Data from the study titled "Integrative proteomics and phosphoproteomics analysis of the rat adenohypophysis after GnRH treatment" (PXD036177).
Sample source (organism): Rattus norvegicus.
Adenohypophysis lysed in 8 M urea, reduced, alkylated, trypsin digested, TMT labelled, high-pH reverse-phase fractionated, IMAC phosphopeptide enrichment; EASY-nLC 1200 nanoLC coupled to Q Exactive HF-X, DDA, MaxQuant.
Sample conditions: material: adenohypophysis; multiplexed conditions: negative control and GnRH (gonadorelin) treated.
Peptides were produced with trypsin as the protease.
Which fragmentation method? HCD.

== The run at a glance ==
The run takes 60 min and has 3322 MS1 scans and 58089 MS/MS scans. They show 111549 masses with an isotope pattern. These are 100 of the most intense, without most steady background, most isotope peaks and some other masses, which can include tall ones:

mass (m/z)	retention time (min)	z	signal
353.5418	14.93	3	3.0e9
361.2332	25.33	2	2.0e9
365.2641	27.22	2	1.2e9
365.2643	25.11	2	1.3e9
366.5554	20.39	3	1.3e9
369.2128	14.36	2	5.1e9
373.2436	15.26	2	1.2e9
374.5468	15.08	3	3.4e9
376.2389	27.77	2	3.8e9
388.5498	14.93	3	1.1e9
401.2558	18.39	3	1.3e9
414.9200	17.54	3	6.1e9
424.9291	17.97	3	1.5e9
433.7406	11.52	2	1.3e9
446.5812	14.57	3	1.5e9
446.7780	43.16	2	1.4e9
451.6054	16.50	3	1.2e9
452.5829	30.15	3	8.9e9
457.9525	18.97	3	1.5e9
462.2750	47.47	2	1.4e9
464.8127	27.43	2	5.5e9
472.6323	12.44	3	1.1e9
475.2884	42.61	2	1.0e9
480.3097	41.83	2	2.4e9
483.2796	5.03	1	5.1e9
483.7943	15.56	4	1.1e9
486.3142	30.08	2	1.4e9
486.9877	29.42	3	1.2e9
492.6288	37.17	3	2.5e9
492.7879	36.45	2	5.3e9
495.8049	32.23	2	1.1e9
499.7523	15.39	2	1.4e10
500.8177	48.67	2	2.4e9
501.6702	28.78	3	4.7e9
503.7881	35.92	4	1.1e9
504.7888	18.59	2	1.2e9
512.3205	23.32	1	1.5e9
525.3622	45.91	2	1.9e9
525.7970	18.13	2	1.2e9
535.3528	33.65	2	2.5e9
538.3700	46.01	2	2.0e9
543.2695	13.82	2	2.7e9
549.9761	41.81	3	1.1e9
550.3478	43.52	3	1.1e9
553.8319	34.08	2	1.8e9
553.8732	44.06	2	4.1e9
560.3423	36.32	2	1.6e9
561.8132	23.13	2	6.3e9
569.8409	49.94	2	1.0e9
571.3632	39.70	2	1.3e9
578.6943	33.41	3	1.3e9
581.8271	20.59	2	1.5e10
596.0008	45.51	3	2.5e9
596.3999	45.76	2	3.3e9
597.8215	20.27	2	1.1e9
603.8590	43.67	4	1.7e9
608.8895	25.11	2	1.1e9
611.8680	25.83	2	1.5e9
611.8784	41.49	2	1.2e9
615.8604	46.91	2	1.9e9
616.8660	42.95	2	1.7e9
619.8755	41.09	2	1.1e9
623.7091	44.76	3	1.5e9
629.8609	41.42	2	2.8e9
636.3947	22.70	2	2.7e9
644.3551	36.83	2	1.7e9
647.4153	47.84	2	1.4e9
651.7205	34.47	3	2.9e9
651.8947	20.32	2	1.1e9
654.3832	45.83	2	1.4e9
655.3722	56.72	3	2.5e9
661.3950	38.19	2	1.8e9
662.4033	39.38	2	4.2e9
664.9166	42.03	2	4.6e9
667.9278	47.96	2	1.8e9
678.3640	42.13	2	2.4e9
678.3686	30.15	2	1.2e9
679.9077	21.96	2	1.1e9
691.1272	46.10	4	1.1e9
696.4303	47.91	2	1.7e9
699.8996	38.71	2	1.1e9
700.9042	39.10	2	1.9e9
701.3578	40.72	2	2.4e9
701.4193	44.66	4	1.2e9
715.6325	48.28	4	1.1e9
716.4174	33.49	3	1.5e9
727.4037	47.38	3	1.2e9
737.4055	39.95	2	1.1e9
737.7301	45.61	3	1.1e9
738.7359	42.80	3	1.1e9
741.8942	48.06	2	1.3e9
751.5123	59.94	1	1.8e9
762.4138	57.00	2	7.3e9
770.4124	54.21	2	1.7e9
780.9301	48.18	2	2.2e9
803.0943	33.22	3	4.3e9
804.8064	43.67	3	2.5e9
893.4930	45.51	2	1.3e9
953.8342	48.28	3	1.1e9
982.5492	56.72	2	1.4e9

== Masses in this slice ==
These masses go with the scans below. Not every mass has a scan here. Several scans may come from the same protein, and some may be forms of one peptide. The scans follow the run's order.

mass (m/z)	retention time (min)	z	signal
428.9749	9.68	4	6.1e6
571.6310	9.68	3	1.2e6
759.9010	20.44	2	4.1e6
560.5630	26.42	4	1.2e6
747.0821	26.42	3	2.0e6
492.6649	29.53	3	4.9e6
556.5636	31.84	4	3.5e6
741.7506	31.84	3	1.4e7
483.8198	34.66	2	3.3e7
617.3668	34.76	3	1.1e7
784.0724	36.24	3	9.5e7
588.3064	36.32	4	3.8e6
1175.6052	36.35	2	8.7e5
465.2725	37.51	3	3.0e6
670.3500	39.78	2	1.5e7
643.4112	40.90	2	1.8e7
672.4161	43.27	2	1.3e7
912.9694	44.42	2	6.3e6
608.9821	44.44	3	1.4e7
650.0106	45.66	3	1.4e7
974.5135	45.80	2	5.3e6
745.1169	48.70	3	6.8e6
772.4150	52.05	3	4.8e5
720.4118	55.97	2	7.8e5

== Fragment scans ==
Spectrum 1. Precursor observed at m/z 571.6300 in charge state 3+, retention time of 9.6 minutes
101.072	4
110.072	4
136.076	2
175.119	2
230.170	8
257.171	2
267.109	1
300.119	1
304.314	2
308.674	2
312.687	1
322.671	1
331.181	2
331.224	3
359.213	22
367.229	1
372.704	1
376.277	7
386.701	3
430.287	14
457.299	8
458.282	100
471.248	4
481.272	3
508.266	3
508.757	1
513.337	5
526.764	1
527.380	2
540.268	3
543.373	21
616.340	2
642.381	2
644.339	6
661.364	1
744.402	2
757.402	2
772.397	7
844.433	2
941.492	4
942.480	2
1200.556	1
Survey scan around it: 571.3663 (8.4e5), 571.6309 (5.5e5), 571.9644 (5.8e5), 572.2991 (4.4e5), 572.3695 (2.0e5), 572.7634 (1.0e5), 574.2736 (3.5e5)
Marked peaks: 101.072 = imm. Q | 110.072 = imm. H | 136.076 = imm. Y | 230.170 = cleaved tag | 257.171 = y2²⁺ | 300.119 = internal PSD | 312.687 = y3-H2O²⁺ | 322.671 = b4²⁺ | 367.229 = b1 | 376.277 = y1 | 386.701 = b5²⁺ | 471.248 = y6²⁺ | 481.272 = b3 | 513.337 = y2 | 526.764 = y7-NH3²⁺ | 616.340 = a4 | 642.381 = y3 | 644.339 = b4 | 744.402 = a5 | 757.402 = y4 | 772.397 = b5 | 844.433 = y5 | 941.492 = y6 | 1200.556 = b9
Proposed sequence: [TMT6plex]-HGGYQPSDEHK[TMT6plex] (prob. 99%)
Protein: Creatine kinase B-type (Ckb, P07335)

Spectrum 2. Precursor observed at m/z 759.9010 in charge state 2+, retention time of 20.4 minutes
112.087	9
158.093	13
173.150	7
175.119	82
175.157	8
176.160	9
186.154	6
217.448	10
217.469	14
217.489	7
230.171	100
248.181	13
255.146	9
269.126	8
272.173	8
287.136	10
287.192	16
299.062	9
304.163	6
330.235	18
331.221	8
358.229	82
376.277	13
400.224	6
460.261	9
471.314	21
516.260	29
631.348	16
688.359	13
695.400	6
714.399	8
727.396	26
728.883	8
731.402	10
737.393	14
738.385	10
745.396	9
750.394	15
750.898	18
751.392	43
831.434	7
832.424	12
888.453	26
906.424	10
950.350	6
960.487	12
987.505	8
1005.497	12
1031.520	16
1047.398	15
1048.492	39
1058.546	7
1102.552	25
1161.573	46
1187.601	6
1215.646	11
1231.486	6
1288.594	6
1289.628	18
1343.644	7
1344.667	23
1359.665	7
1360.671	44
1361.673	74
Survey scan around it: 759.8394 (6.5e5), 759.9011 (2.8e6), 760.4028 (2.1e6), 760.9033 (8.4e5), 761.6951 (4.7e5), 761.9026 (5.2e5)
Marked peaks: 112.087 = imm. R-NH3 | 158.093 = y1-NH3 | 175.119 = y1 | 230.171 = cleaved tag | 287.136 = y2-NH3 | 304.163 = y2 | 330.235 = a1 | 358.229 = b1 | 400.224 = y3-NH3 | 471.314 = b2 | 631.348 = b3 | 688.359 = b4 | 745.396 = b5 | 750.898 = parent-H2O²⁺ | 751.392 = parent-NH3²⁺ | 831.434 = y8 | 832.424 = b6 | 888.453 = y9 | 960.487 = b7 | 1031.520 = b8 | 1048.492 = y10 | 1102.552 = b9 | 1161.573 = y11 | 1215.646 = b10 | 1344.667 = b11
Proposed sequence: [TMT6plex]-QLC[Carbamidomethyl]GGSQAAIER (prob. 99%)
Protein: RAN binding protein 9 (Ranbp9, A0A8I5Y176)

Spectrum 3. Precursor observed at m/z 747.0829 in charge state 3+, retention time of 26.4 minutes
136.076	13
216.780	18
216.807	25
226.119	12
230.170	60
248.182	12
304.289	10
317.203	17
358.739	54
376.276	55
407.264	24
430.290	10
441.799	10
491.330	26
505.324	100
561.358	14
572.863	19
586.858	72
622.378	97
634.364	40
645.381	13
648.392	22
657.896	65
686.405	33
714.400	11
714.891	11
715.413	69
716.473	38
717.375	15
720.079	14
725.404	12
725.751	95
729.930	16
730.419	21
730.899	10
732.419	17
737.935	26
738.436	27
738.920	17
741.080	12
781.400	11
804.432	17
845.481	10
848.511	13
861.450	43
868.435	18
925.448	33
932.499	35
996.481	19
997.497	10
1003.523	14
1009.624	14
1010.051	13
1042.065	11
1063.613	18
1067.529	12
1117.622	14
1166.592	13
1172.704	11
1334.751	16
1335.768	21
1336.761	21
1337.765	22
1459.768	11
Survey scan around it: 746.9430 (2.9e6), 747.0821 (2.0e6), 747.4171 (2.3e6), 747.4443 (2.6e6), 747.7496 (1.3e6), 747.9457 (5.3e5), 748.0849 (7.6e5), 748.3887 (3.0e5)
Marked peaks: 136.076 = imm. Y | 230.170 = cleaved tag | 358.739 = b2²⁺ | 376.276 = y1 | 407.264 = b3²⁺ | 505.324 = y2 | 586.858 = b6²⁺ | 622.378 = b7²⁺ | 634.364 = y3 | 657.896 = b8²⁺ | 686.405 = b9²⁺ | 716.473 = b2 | 725.751 = parent-CH4SO³⁺ | 729.930 = b10²⁺ | 741.080 = parent-H2O³⁺ | 781.400 = y4 | 804.432 = y5-CH4SO | 861.450 = y6-CH4SO | 868.435 = y5 | 925.448 = y6 | 932.499 = b13²⁺ | 996.481 = y7 | 1003.523 = y8-CH4SO | 1067.529 = y8 | 1166.592 = y9-CH4SO | 1172.704 = b6 | 1459.768 = y12-CH4SO
Proposed sequence: [TMT6plex]-K[TMT6plex]EPPVYAAGSM[Oxidation]EEK[TMT6plex] (prob. 99%)
Protein: Zinc finger protein 512 (Zfp512, A0A8I6A0X6)
Probably co-isolated: [TMT6plex]-SISQSISGQK[TMT6plex], charge 2, m/z 746.94; its peaks: 430.290 = b2 | 561.358 = y3 | 645.381 = b4 | 648.392 = y4 | 848.511 = y6

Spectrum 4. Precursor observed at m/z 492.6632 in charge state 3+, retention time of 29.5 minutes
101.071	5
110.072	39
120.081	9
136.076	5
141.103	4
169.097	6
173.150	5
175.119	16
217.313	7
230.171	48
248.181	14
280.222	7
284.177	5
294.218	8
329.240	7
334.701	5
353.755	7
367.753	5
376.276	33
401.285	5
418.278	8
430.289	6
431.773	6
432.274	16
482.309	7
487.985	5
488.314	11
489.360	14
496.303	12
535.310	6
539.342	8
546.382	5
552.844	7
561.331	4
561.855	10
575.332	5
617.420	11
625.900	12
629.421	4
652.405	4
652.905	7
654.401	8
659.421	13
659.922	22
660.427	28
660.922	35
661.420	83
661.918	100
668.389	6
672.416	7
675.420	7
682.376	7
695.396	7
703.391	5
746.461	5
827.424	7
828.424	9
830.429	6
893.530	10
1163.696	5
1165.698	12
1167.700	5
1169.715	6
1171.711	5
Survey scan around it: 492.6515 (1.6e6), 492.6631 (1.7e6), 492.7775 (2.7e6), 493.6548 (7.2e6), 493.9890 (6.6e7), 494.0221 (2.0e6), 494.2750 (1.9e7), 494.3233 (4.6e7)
Marked peaks: 230.171 = cleaved tag | 294.218 = b1²⁺ | 376.276 = y1 | 401.285 = b3²⁺ | 489.360 = y2 | 546.382 = y3 | 675.420 = y4
Proposed sequence: [TMT6plex]-K[TMT6plex]TIEGLK[TMT6plex] (prob. 90%)
Protein: Zinc finger protein 512 (Zfp512, A0A8I6A0X6)

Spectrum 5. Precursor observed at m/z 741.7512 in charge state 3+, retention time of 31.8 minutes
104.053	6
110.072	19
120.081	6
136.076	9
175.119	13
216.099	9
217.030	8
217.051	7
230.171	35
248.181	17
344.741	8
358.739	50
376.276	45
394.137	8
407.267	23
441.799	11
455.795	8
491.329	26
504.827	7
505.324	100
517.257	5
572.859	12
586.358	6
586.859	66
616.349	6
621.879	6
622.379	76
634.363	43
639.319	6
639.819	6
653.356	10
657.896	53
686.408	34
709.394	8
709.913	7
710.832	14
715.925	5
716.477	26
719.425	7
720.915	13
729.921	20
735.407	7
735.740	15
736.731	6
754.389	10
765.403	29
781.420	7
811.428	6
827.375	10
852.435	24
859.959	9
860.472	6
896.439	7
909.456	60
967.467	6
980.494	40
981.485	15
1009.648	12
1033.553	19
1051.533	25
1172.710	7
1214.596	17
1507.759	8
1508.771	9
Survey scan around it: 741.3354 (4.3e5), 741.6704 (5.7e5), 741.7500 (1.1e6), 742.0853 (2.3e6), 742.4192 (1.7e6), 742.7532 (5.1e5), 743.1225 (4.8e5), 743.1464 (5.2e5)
Relative to scan 3, the neutral mass is about 16.00 Da lighter. Shared peaks include that scan's b6²⁺, b7²⁺, b8²⁺, b9²⁺, b10²⁺, y1, y2 and y3. Shifted by that mass: that scan's y4 to 765.403, y5 to 852.435, y6 to 909.456, y7 to 980.494, y8 to 1051.533.
Marked peaks: 104.053 = imm. M | 136.076 = imm. Y | 216.099 = internal AGS | 230.171 = cleaved tag | 358.739 = b2²⁺ | 376.276 = y1 | 407.267 = b3²⁺ | 455.795 = b4²⁺ | 505.324 = y2 | 586.859 = b6²⁺ | 616.349 = y3-H2O | 622.379 = b7²⁺ | 634.363 = y3 | 657.896 = b8²⁺ | 686.408 = b9²⁺ | 716.477 = b2 | 720.915 = b10-H2O²⁺ | 729.921 = b10²⁺ | 735.740 = parent-H2O³⁺ | 754.389 = y12²⁺ | 765.403 = y4 | 852.435 = y5 | 859.959 = b12²⁺ | 909.456 = y6 | 980.494 = y7 | 1009.648 = b5 | 1051.533 = y8 | 1172.710 = b6 | 1214.596 = y9 | 1507.759 = y12 | 1508.771 = y12+i
Proposed sequence: [TMT6plex]-K[TMT6plex]EPPVYAAGSMEEK[TMT6plex] (prob. 99%)
Protein: Zinc finger protein 512 (Zfp512, A0A8I6A0X6)

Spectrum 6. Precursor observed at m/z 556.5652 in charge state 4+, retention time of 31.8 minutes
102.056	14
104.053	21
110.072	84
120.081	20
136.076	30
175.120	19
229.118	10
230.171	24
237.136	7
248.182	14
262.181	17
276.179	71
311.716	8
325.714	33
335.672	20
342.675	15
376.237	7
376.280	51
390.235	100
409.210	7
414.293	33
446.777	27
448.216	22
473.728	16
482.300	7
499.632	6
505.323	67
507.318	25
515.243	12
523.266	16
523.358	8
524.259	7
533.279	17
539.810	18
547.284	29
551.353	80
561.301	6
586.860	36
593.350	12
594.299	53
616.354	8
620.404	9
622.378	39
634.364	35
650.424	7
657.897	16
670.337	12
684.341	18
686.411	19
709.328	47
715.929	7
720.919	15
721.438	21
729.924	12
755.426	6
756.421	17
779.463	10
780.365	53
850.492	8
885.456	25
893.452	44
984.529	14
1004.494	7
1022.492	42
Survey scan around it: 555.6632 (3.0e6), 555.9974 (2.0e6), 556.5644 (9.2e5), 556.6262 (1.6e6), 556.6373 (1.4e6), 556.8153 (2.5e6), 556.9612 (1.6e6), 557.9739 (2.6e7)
Same neutral mass as scan 5, at another charge and at about the same time. Shared peaks include that scan's b6²⁺, b7²⁺, b8²⁺, b9²⁺, b10²⁺, y1, y2 and y3.
Marked peaks: 102.056 = imm. E | 104.053 = imm. M | 136.076 = imm. Y | 230.171 = cleaved tag | 376.280 = y1 | 505.323 = y2 | 586.860 = b6²⁺ | 616.354 = y3-H2O | 622.378 = b7²⁺ | 634.364 = y3 | 657.897 = b8²⁺ | 686.411 = b9²⁺ | 720.919 = b10-H2O²⁺ | 729.924 = b10²⁺
Proposed sequence: [TMT6plex]-K[TMT6plex]EPPVYAAGSMEEK[TMT6plex] (prob. 99%)
Protein: Zinc finger protein 512 (Zfp512, A0A8I6A0X6)

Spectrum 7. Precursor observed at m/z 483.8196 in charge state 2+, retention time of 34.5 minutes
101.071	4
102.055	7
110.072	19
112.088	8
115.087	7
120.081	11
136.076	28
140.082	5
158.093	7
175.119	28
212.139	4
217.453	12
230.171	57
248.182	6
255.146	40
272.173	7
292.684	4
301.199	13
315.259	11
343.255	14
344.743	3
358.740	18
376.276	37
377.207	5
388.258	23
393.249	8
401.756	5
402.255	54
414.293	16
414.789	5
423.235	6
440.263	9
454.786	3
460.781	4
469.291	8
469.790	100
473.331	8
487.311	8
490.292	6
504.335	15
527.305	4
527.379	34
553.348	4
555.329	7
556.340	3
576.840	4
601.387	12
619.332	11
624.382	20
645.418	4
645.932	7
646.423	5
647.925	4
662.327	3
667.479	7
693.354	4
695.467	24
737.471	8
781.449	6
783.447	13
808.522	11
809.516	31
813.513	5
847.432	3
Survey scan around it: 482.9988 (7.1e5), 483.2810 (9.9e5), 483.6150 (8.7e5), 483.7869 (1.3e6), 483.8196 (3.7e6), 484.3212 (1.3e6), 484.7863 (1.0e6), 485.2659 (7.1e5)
Marked peaks: 112.088 = imm. R-NH3 | 158.093 = y1-NH3 | 175.119 = y1 | 230.171 = cleaved tag | 255.146 = y2-NH3 | 272.173 = y2 | 315.259 = a1 | 343.255 = b1 | 414.293 = b2 | 423.235 = y4-NH3 | 440.263 = y4 | 527.379 = b3 | 553.348 = y5 | 624.382 = y6 | 695.467 = b5
Proposed sequence: [TMT6plex]-IALPAPR (prob. 90%); [TMT6plex]-LALPAPR (prob. 5%)
I/L variants: identical fragment masses.
Protein: E3 ubiquitin-protein ligase HUWE1 (Huwe1, P51593)

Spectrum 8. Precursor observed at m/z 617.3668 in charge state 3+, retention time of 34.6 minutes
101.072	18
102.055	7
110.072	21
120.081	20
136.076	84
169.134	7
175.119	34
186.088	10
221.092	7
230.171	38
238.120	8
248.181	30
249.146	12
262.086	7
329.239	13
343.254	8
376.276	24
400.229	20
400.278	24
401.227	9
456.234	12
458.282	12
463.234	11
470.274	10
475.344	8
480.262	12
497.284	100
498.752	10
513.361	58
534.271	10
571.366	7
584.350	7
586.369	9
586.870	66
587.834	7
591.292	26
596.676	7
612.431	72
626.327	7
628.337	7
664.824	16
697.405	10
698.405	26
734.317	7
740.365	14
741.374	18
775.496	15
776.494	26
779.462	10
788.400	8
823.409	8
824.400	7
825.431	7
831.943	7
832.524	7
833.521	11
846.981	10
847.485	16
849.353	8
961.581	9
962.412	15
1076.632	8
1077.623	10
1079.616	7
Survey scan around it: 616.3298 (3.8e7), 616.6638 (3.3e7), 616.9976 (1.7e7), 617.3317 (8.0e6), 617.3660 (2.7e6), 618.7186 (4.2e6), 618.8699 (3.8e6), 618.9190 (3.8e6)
Marked peaks: 101.072 = imm. Q | 102.055 = imm. E | 175.119 = y1 | 230.171 = cleaved tag | 458.282 = b2 | 470.274 = y4 | 571.366 = b3 | 779.462 = y7-NH3
Proposed sequence: [TMT6plex]-EVLQNQLGIRPPTR (prob. 45%)
Protein: E3 ubiquitin-protein ligase HUWE1 (Huwe1, P51593), if the peptide is right
Probably co-isolated: [TMT6plex]-VALVYGQM[Oxidation]NEPPGAR, charge 3, m/z 616.33; its peaks: 400.229 = y4 | 400.278 = b2 | 497.284 = y5 | 513.361 = b3 | 612.431 = b4 | 626.327 = y6 | 740.365 = y7 | 775.496 = b5

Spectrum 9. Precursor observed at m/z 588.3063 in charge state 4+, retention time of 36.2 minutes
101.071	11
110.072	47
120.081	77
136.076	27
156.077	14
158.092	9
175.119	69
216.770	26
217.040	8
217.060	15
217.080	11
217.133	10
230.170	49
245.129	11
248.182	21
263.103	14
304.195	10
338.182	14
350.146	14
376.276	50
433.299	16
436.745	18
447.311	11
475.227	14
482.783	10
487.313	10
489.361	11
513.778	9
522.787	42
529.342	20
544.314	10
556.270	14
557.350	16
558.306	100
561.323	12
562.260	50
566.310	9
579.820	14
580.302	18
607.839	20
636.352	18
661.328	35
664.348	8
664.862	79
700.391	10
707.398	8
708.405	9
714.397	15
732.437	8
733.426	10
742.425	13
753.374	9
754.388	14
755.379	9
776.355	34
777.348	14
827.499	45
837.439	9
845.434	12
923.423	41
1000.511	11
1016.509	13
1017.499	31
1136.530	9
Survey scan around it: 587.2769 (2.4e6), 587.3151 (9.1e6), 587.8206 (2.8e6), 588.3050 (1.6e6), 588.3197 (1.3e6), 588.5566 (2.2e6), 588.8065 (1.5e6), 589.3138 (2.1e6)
Marked peaks: 120.081 = imm. F | 158.092 = y1-NH3 | 175.119 = y1 | 217.080 = internal DT | 230.170 = cleaved tag | 263.103 = internal FD | 436.745 = b7²⁺ | 475.227 = y4 | 513.778 = b9-H2O²⁺ | 522.787 = b9²⁺ | 558.306 = b10²⁺ | 562.260 = y5 | 607.839 = b11²⁺ | 636.352 = b12²⁺ | 661.328 = y6 | 664.862 = b13²⁺ | 714.397 = b14²⁺ | 776.355 = y7 | 923.423 = y8 | 1136.530 = y11
Proposed sequence: [TMT6plex]-RGTGGVDTAAVGGVFDVSNADR (prob. 99%)
Protein: Creatine kinase B-type (Ckb, P07335)

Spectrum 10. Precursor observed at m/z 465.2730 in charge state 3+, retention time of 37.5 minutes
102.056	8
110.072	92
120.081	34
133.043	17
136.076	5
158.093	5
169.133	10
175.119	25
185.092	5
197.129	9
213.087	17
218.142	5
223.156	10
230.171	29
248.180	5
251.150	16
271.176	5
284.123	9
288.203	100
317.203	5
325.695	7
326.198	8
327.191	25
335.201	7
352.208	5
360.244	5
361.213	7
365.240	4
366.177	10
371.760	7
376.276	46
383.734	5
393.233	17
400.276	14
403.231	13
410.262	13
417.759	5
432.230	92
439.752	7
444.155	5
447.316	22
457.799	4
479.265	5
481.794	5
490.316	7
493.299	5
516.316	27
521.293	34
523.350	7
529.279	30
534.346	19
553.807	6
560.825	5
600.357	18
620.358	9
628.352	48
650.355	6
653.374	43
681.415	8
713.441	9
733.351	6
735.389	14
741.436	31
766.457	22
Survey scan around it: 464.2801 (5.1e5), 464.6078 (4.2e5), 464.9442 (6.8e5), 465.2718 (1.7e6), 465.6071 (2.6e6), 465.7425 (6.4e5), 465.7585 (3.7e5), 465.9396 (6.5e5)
Marked peaks: 110.072 = imm. H | 158.093 = y1-NH3 | 169.133 = internal PV-CO | 175.119 = y1 | 185.092 = internal DP-CO | 197.129 = internal PV | 213.087 = internal DP | 223.156 = internal LH-CO | 230.171 = cleaved tag | 251.150 = internal LH | 271.176 = y2-NH3 | 288.203 = y2 | 317.203 = b1 | 327.191 = y5²⁺ | 366.177 = internal HID | 383.734 = y6²⁺ | 403.231 = y3 | 432.230 = b2 | 439.752 = b6²⁺ | 479.265 = internal LHID | 481.794 = y8²⁺ | 516.316 = y4 | 529.279 = b3 | 553.807 = b8²⁺ | 600.357 = a4 | 628.352 = b4 | 653.374 = y5 | 713.441 = a5 | 741.436 = b5 | 766.457 = y6
Proposed sequence: [TMT6plex]-SDPVLHIDLR (prob. 99%)
Protein: Phosphopantothenoylcysteine decarboxylase (Ppcdc, A0A8I6A6H7)
Probably co-isolated: [TMT6plex]-YQVDPDAC[Carbamidomethyl]FSAK[TMT6plex], charge 4, m/z 465.49; its peaks: 376.276 = y1 | 447.316 = y2 | 521.293 = b2 | 534.346 = y3 | 620.358 = b3 | 681.415 = y4 | 735.389 = b4

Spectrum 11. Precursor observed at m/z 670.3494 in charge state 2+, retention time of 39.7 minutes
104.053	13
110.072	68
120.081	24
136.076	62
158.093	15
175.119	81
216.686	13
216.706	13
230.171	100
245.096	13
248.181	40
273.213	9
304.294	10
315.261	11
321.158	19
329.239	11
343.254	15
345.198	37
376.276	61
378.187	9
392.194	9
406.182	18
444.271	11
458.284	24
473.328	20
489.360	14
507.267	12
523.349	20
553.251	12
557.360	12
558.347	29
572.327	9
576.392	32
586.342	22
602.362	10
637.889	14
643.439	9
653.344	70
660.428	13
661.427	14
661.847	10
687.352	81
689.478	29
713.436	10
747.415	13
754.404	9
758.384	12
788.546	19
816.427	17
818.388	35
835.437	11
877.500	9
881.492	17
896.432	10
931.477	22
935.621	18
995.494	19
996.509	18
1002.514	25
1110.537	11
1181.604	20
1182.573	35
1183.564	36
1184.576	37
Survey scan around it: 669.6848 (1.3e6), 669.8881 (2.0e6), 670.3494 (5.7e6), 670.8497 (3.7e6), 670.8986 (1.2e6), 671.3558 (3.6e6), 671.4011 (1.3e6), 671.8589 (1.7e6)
Marked peaks: 104.053 = imm. M | 136.076 = imm. Y | 158.093 = y1-NH3 | 175.119 = y1 | 230.171 = cleaved tag | 321.158 = y2-NH3 | 345.198 = b1 | 392.194 = y3-NH3 | 444.271 = b2 | 572.327 = b3 | 653.344 = y5 | 687.352 = b4 | 818.388 = b5 | 896.432 = y7 | 931.477 = b6 | 995.494 = y8 | 1002.514 = b7
Proposed sequence: [TMT6plex]-DVQDMLAYR (prob. 99%)
Protein: Putative GDP-L-fucose pyrophosphorylase (Fpgt, Q712G8)

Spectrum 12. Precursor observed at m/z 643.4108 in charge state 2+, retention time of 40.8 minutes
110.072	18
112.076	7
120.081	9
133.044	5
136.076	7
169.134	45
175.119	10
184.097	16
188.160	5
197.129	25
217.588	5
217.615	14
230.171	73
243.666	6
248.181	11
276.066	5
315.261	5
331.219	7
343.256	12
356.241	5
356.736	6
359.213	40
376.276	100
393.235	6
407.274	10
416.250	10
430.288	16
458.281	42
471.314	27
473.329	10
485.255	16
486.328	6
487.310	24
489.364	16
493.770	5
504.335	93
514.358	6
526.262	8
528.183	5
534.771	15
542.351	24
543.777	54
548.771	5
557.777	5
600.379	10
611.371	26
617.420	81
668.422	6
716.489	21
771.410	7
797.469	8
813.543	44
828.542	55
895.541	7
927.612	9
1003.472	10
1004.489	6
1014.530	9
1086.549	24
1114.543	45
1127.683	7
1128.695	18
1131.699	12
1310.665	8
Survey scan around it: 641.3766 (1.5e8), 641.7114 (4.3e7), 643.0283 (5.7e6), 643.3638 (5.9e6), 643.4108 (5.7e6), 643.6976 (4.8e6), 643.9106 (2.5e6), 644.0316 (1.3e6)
Marked peaks: 230.171 = cleaved tag | 331.219 = a1 | 359.213 = b1 | 376.276 = y1 | 430.288 = a2 | 458.281 = b2 | 489.364 = y2 | 668.422 = b4 | 797.469 = b5 | 828.542 = y5 | 927.612 = y6
Proposed sequence: [TMT6plex]-EVPIEIK[TMT6plex] (prob. 95%)
Protein: Acyl-coenzyme A thioesterase 8 (Acot8, Q8VHK0)

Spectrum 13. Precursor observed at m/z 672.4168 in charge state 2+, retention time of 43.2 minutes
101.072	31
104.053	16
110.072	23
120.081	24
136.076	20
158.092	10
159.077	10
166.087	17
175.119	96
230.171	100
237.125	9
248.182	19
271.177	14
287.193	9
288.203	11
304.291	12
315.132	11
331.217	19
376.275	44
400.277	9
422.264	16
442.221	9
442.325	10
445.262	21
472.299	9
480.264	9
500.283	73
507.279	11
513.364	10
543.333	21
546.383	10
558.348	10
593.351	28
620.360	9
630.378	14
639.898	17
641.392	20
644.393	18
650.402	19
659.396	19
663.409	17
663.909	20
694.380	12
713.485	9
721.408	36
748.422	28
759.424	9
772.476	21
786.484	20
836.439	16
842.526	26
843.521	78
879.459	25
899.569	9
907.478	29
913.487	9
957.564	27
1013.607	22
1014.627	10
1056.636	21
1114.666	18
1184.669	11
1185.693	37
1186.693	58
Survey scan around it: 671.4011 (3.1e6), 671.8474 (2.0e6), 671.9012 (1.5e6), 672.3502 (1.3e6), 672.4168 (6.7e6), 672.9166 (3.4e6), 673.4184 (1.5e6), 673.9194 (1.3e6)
Marked peaks: 158.092 = y1-NH3 | 175.119 = y1 | 230.171 = cleaved tag | 271.177 = y2-NH3 | 288.203 = y2 | 331.217 = b1 | 445.262 = b2 | 558.348 = b3 | 641.392 = b4-H2O | 659.396 = b4 | 663.409 = parent-H2O²⁺ | 663.909 = parent-NH3²⁺ | 772.476 = b5 | 786.484 = y7 | 843.521 = b6 | 899.569 = y8 | 957.564 = b7 | 1013.607 = y9 | 1056.636 = b8
Proposed sequence: [TMT6plex]-TNITLANVIR (prob. 99%)
Protein: Wiskott-Aldrich syndrome protein family member (Wasf2, Q5FWU0)

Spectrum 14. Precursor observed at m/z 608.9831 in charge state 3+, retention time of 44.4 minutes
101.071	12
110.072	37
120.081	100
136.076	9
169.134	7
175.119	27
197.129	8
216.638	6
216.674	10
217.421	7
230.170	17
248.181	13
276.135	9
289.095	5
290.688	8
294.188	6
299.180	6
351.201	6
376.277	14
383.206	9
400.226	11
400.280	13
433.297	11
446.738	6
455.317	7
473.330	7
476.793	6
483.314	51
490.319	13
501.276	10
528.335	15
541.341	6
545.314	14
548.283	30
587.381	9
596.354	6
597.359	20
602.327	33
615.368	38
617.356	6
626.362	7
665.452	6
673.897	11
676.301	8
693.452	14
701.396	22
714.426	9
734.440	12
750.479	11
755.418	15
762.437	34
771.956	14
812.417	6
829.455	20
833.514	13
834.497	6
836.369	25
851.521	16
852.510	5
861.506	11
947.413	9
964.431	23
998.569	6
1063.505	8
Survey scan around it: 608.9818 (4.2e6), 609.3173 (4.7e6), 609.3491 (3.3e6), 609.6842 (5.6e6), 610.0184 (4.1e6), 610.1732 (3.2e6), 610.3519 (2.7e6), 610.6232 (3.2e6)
Marked peaks: 101.071 = imm. Q | 120.081 = imm. F | 175.119 = y1 | 230.170 = cleaved tag | 400.280 = b2 | 528.335 = b3 | 548.283 = y4 | 597.359 = b4-H2O | 615.368 = b4 | 734.440 = a5 | 762.437 = b5 | 833.514 = a6 | 836.369 = y6 | 861.506 = b6 | 947.413 = y7-NH3 | 964.431 = y7 | 1063.505 = y8
Proposed sequence: [TMT6plex]-GLQSFVQC[Carbamidomethyl]QPFER (prob. 99%)
Protein: E3 ubiquitin-protein ligase HUWE1 (Huwe1, P51593)
Probably co-isolated: [TMT6plex]-GPVPLGTFQVTTPQR, charge 3, m/z 609.68; its peaks: 483.314 = b3 | 501.276 = y4 | 602.327 = y5 | 693.452 = b5 | 701.396 = y6 | 829.455 = y7 | 851.521 = b7

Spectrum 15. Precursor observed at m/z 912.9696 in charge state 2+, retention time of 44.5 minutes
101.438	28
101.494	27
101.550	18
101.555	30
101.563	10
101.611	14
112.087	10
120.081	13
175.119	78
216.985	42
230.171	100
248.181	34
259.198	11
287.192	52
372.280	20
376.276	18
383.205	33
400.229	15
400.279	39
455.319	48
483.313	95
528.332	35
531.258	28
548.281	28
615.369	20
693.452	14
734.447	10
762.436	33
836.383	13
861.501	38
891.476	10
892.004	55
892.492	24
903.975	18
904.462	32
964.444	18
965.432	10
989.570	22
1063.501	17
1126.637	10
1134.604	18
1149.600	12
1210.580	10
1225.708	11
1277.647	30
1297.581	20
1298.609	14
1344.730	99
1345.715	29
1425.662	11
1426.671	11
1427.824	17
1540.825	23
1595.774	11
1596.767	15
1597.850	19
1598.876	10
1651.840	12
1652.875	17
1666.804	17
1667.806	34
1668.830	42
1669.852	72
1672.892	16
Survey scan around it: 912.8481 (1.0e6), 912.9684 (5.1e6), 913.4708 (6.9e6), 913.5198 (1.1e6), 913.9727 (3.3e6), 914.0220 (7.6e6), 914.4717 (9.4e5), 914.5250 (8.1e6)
Same neutral mass as scan 14, at another charge and at about the same time. The peaks in common include that scan's b4, b5, b6, y1, y4, y6, y7 and y8.
Marked peaks: 112.087 = imm. R-NH3 | 120.081 = imm. F | 175.119 = y1 | 230.171 = cleaved tag | 259.198 = a1 | 287.192 = b1 | 372.280 = a2 | 400.279 = b2 | 528.332 = b3 | 531.258 = y4-NH3 | 548.281 = y4 | 615.369 = b4 | 762.436 = b5 | 836.383 = y6 | 861.501 = b6 | 903.975 = parent-H2O²⁺ | 904.462 = parent-NH3²⁺ | 964.444 = y7 | 989.570 = b7 | 1063.501 = y8 | 1149.600 = b8 | 1210.580 = y9 | 1277.647 = b9 | 1297.581 = y10 | 1425.662 = y11 | 1426.671 = y11+i
Proposed sequence: [TMT6plex]-GLQSFVQC[Carbamidomethyl]QPFER (prob. 99%)
Protein: E3 ubiquitin-protein ligase HUWE1 (Huwe1, P51593)

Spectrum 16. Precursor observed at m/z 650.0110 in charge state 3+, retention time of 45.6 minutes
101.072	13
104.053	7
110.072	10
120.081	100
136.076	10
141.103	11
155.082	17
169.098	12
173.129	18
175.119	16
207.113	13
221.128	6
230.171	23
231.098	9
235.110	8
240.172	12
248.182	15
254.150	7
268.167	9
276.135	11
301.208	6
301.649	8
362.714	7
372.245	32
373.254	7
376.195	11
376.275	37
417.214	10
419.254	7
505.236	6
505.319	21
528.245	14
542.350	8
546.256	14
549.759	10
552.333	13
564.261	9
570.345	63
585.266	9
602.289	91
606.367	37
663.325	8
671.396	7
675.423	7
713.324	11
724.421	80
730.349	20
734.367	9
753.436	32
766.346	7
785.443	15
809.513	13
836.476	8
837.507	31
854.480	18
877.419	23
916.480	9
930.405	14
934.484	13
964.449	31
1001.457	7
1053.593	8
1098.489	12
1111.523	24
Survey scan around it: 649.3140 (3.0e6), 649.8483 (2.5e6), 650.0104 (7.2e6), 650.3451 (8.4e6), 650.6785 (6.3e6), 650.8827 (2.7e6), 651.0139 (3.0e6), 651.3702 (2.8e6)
Marked peaks: 101.072 = imm. Q | 120.081 = imm. F | 141.103 = internal AP-CO | 155.082 = internal PG | 169.098 = internal AP | 175.119 = y1 | 230.171 = cleaved tag | 268.167 = internal PGI | 276.135 = internal FQ | 301.208 = b1 | 301.649 = y5²⁺ | 372.245 = b2 | 376.195 = y3 | 505.236 = y4 | 542.350 = a4 | 552.333 = b4-H2O | 570.345 = b4 | 585.266 = y5-NH3 | 602.289 = y5 | 713.324 = y6-NH3 | 724.421 = b6 | 730.349 = y6 | 809.513 = a7 | 837.507 = b7 | 877.419 = y7 | 964.449 = y8 | 1053.593 = b9-H2O | 1111.523 = y9
Proposed sequence: [TMT6plex]-AAPTPGIFSFQPESNR (prob. 99%)
Protein: Apoptosis regulator Bcl-2 (Bcl2, P49950)

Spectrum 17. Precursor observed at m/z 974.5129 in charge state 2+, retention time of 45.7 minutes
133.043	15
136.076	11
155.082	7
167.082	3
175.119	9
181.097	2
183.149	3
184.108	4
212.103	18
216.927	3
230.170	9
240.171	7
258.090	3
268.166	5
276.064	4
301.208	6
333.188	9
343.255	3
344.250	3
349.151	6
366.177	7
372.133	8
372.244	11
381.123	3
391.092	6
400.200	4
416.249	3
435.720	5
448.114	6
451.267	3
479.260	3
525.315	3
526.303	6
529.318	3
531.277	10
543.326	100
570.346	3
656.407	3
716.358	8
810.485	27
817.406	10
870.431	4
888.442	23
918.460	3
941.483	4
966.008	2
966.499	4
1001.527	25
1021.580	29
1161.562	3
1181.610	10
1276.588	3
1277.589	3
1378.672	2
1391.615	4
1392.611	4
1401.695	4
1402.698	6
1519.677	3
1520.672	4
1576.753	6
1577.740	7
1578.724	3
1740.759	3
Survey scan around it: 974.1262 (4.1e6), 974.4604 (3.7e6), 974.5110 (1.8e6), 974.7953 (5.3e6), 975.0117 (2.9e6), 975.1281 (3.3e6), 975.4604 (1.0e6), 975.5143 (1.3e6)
Same neutral mass as scan 16, in a different charge state and at about the same time. The peaks in common include scan 16's b1, b2, b4 and y1.
Marked peaks: 175.119 = y1 | 230.170 = cleaved tag | 301.208 = b1 | 344.250 = a2 | 372.244 = b2 | 570.346 = b4 | 1378.672 = y12
Proposed sequence: [TMT6plex]-AAPTPGIFSFQPESNR (prob. 90%)
Protein: Apoptosis regulator Bcl-2 (Bcl2, P49950)
Probably co-isolated: [TMT6plex]-WDGQTAIC[Carbamidomethyl]DDGAGYC[Carbamidomethyl]PNPGIPIGTR, charge 3, m/z 974.13; its peaks: 333.188 = y3 | 531.277 = b2 | 543.326 = y5 | 656.407 = y6 | 716.358 = b4 | 810.485 = y8 | 817.406 = b5 | 888.442 = b6 | 1001.527 = b7 | 1021.580 = y10 | 1161.562 = b8 | 1181.610 = y11 | 1276.588 = b9 | 1391.615 = b10 | 1401.695 = y13 | 1519.677 = b12

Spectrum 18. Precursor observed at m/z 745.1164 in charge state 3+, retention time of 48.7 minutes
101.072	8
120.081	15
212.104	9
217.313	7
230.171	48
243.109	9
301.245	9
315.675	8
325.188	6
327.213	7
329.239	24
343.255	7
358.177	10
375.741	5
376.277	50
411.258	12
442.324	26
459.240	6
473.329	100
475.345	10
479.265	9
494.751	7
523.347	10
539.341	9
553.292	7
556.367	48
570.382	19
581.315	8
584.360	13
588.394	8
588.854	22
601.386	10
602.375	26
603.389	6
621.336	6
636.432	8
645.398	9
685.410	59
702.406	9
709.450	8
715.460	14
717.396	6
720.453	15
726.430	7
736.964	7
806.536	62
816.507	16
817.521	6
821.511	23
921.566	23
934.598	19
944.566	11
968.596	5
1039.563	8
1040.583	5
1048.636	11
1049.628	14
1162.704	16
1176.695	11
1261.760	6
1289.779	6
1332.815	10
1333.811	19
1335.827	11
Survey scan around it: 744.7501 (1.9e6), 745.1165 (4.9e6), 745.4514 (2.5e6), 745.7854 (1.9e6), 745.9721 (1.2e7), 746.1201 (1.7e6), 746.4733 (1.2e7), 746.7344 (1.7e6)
Marked peaks: 101.072 = imm. Q | 230.171 = cleaved tag | 343.255 = b1 | 376.277 = y1 | 442.324 = b2 | 473.329 = y2 | 539.341 = b3-NH3 | 556.367 = b3 | 584.360 = y3-H2O | 602.375 = y3 | 621.336 = internal PPALNQ | 715.460 = y4 | 816.507 = y5 | 821.511 = b6 | 934.598 = b7 | 944.566 = y6 | 1048.636 = b8 | 1176.695 = b9 | 1289.779 = b10
Proposed sequence: [TMT6plex]-LVNPPALNQLQTLEPK[TMT6plex] (prob. 99%)
Protein: Acyl-coenzyme A thioesterase 8 (Acot8, Q8VHK0)

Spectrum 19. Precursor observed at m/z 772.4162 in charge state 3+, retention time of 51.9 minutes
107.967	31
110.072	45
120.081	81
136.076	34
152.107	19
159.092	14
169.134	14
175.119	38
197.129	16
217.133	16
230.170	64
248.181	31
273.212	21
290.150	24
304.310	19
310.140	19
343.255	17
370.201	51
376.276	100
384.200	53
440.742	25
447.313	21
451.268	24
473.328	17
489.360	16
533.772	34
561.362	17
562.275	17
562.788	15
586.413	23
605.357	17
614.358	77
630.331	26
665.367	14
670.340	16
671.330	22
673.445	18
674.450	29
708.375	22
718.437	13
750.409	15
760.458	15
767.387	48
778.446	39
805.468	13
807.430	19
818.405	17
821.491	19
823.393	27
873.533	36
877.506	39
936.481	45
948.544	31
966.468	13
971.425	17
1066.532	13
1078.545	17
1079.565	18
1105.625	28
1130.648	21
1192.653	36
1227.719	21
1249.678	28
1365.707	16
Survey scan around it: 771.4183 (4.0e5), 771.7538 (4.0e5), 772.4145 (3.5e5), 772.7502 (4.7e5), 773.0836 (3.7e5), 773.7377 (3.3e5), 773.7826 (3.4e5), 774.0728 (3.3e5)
Marked peaks: 110.072 = imm. H | 120.081 = imm. F | 136.076 = imm. Y | 175.119 = y1 | 230.170 = cleaved tag | 384.200 = b5²⁺ | 440.742 = b6²⁺ | 451.268 = y3 | 533.772 = b8²⁺ | 562.275 = b9²⁺ | 630.331 = b4 | 665.367 = y5 | 767.387 = b5 | 778.446 = y6 | 877.506 = y7 | 948.544 = y8 | 1066.532 = b8 | 1192.653 = y10 | 1249.678 = y11
Proposed sequence: [TMT6plex]-Q[Ammonia-loss]STTHLADGPFAVLVDYIR (prob. 70%)
Protein: E3 ubiquitin-protein ligase HUWE1 (Huwe1, P51593), if the peptide is right

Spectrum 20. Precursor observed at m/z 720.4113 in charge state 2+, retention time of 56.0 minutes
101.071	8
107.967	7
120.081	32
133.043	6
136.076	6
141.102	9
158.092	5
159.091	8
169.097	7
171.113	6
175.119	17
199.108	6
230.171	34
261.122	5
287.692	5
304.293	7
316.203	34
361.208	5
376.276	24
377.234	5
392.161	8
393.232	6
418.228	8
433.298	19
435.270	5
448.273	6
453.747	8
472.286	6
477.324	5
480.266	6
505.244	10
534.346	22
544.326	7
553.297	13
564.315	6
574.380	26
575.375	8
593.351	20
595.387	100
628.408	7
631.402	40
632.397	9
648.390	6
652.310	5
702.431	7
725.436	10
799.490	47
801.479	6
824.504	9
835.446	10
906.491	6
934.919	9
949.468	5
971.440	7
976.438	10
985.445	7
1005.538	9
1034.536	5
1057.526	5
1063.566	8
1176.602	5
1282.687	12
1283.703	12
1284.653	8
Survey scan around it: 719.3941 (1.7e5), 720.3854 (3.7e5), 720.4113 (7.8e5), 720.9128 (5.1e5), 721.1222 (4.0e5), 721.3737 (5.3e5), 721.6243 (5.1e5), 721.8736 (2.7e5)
Marked peaks: 120.081 = imm. F | 158.092 = y1-NH3 | 175.119 = y1 | 230.171 = cleaved tag | 377.234 = b1 | 435.270 = y3 | 448.273 = b2 | 564.315 = y4 | 648.390 = b4 | 1005.538 = b7 | 1063.566 = y9
Proposed sequence: [TMT6plex]-FATVVEELFR (prob. 90%)
Protein: Apoptosis regulator Bcl-2 (Bcl2, P49950)

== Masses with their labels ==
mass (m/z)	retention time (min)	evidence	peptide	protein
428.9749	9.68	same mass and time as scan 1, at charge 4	[TMT6plex]-HGGYQPSDEHK[TMT6plex]	Ckb
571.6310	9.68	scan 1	[TMT6plex]-HGGYQPSDEHK[TMT6plex]	Ckb
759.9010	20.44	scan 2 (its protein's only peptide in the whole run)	[TMT6plex]-QLC[Carbamidomethyl]GGSQAAIER	Ranbp9 (rests on one peptide)
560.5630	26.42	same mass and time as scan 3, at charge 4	[TMT6plex]-K[TMT6plex]EPPVYAAGSM[Oxidation]EEK[TMT6plex]	Zfp512
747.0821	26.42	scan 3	[TMT6plex]-K[TMT6plex]EPPVYAAGSM[Oxidation]EEK[TMT6plex]	Zfp512
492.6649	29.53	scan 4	[TMT6plex]-K[TMT6plex]TIEGLK[TMT6plex]	Zfp512
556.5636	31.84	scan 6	[TMT6plex]-K[TMT6plex]EPPVYAAGSMEEK[TMT6plex]	Zfp512
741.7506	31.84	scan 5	[TMT6plex]-K[TMT6plex]EPPVYAAGSMEEK[TMT6plex]	Zfp512
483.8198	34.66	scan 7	[TMT6plex]-IALPAPR	Huwe1
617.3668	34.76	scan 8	[TMT6plex]-EVLQNQLGIRPPTR (only a guess)	Huwe1, if the peptide is right
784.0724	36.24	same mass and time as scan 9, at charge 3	[TMT6plex]-RGTGGVDTAAVGGVFDVSNADR	Ckb
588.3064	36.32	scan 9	[TMT6plex]-RGTGGVDTAAVGGVFDVSNADR	Ckb
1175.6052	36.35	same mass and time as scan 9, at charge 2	[TMT6plex]-RGTGGVDTAAVGGVFDVSNADR	Ckb
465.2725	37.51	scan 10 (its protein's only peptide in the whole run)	[TMT6plex]-SDPVLHIDLR	Ppcdc (rests on one peptide)
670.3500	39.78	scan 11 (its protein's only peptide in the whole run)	[TMT6plex]-DVQDMLAYR	Fpgt (rests on one peptide)
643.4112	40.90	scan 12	[TMT6plex]-EVPIEIK[TMT6plex]	Acot8
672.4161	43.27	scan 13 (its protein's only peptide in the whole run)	[TMT6plex]-TNITLANVIR	Wasf2 (rests on one peptide)
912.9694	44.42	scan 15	[TMT6plex]-GLQSFVQC[Carbamidomethyl]QPFER	Huwe1
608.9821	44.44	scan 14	[TMT6plex]-GLQSFVQC[Carbamidomethyl]QPFER	Huwe1
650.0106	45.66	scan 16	[TMT6plex]-AAPTPGIFSFQPESNR	Bcl2
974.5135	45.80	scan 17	[TMT6plex]-AAPTPGIFSFQPESNR	Bcl2
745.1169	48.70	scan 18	[TMT6plex]-LVNPPALNQLQTLEPK[TMT6plex]	Acot8
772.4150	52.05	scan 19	[TMT6plex]-Q[Ammonia-loss]STTHLADGPFAVLVDYIR (uncertain)	Huwe1, if the peptide is right
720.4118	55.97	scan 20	[TMT6plex]-FATVVEELFR	Bcl2

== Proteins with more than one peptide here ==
- Scans 1 and 9: 2 peptides of Creatine kinase B-type (Ckb, P07335). These scans cover residues 97-107 and 320-341 of its 381 residues.
- Scans 3, 4, 5 and 6: 2 peptides of Zinc finger protein 512 (Zfp512, A0A8I6A0X6). These scans cover residues 148-161 and 183-189 of its 562 residues.
- Scans 7, 14 and 15: 2 peptides of E3 ubiquitin-protein ligase HUWE1 (Huwe1, P51593). These scans cover residues 693-705 and 1971-1977 of its 4454 residues. Scans 8 and 19 may belong here too.
- Scans 12 and 18: 2 peptides of Acyl-coenzyme A thioesterase 8 (Acot8, Q8VHK0). These scans cover residues 183-205 of its 320 residues.
- Scans 16, 17 and 20: 2 peptides of Apoptosis regulator Bcl-2 (Bcl2, P49950). These scans cover residues 42-57 and 127-136 of its 236 residues.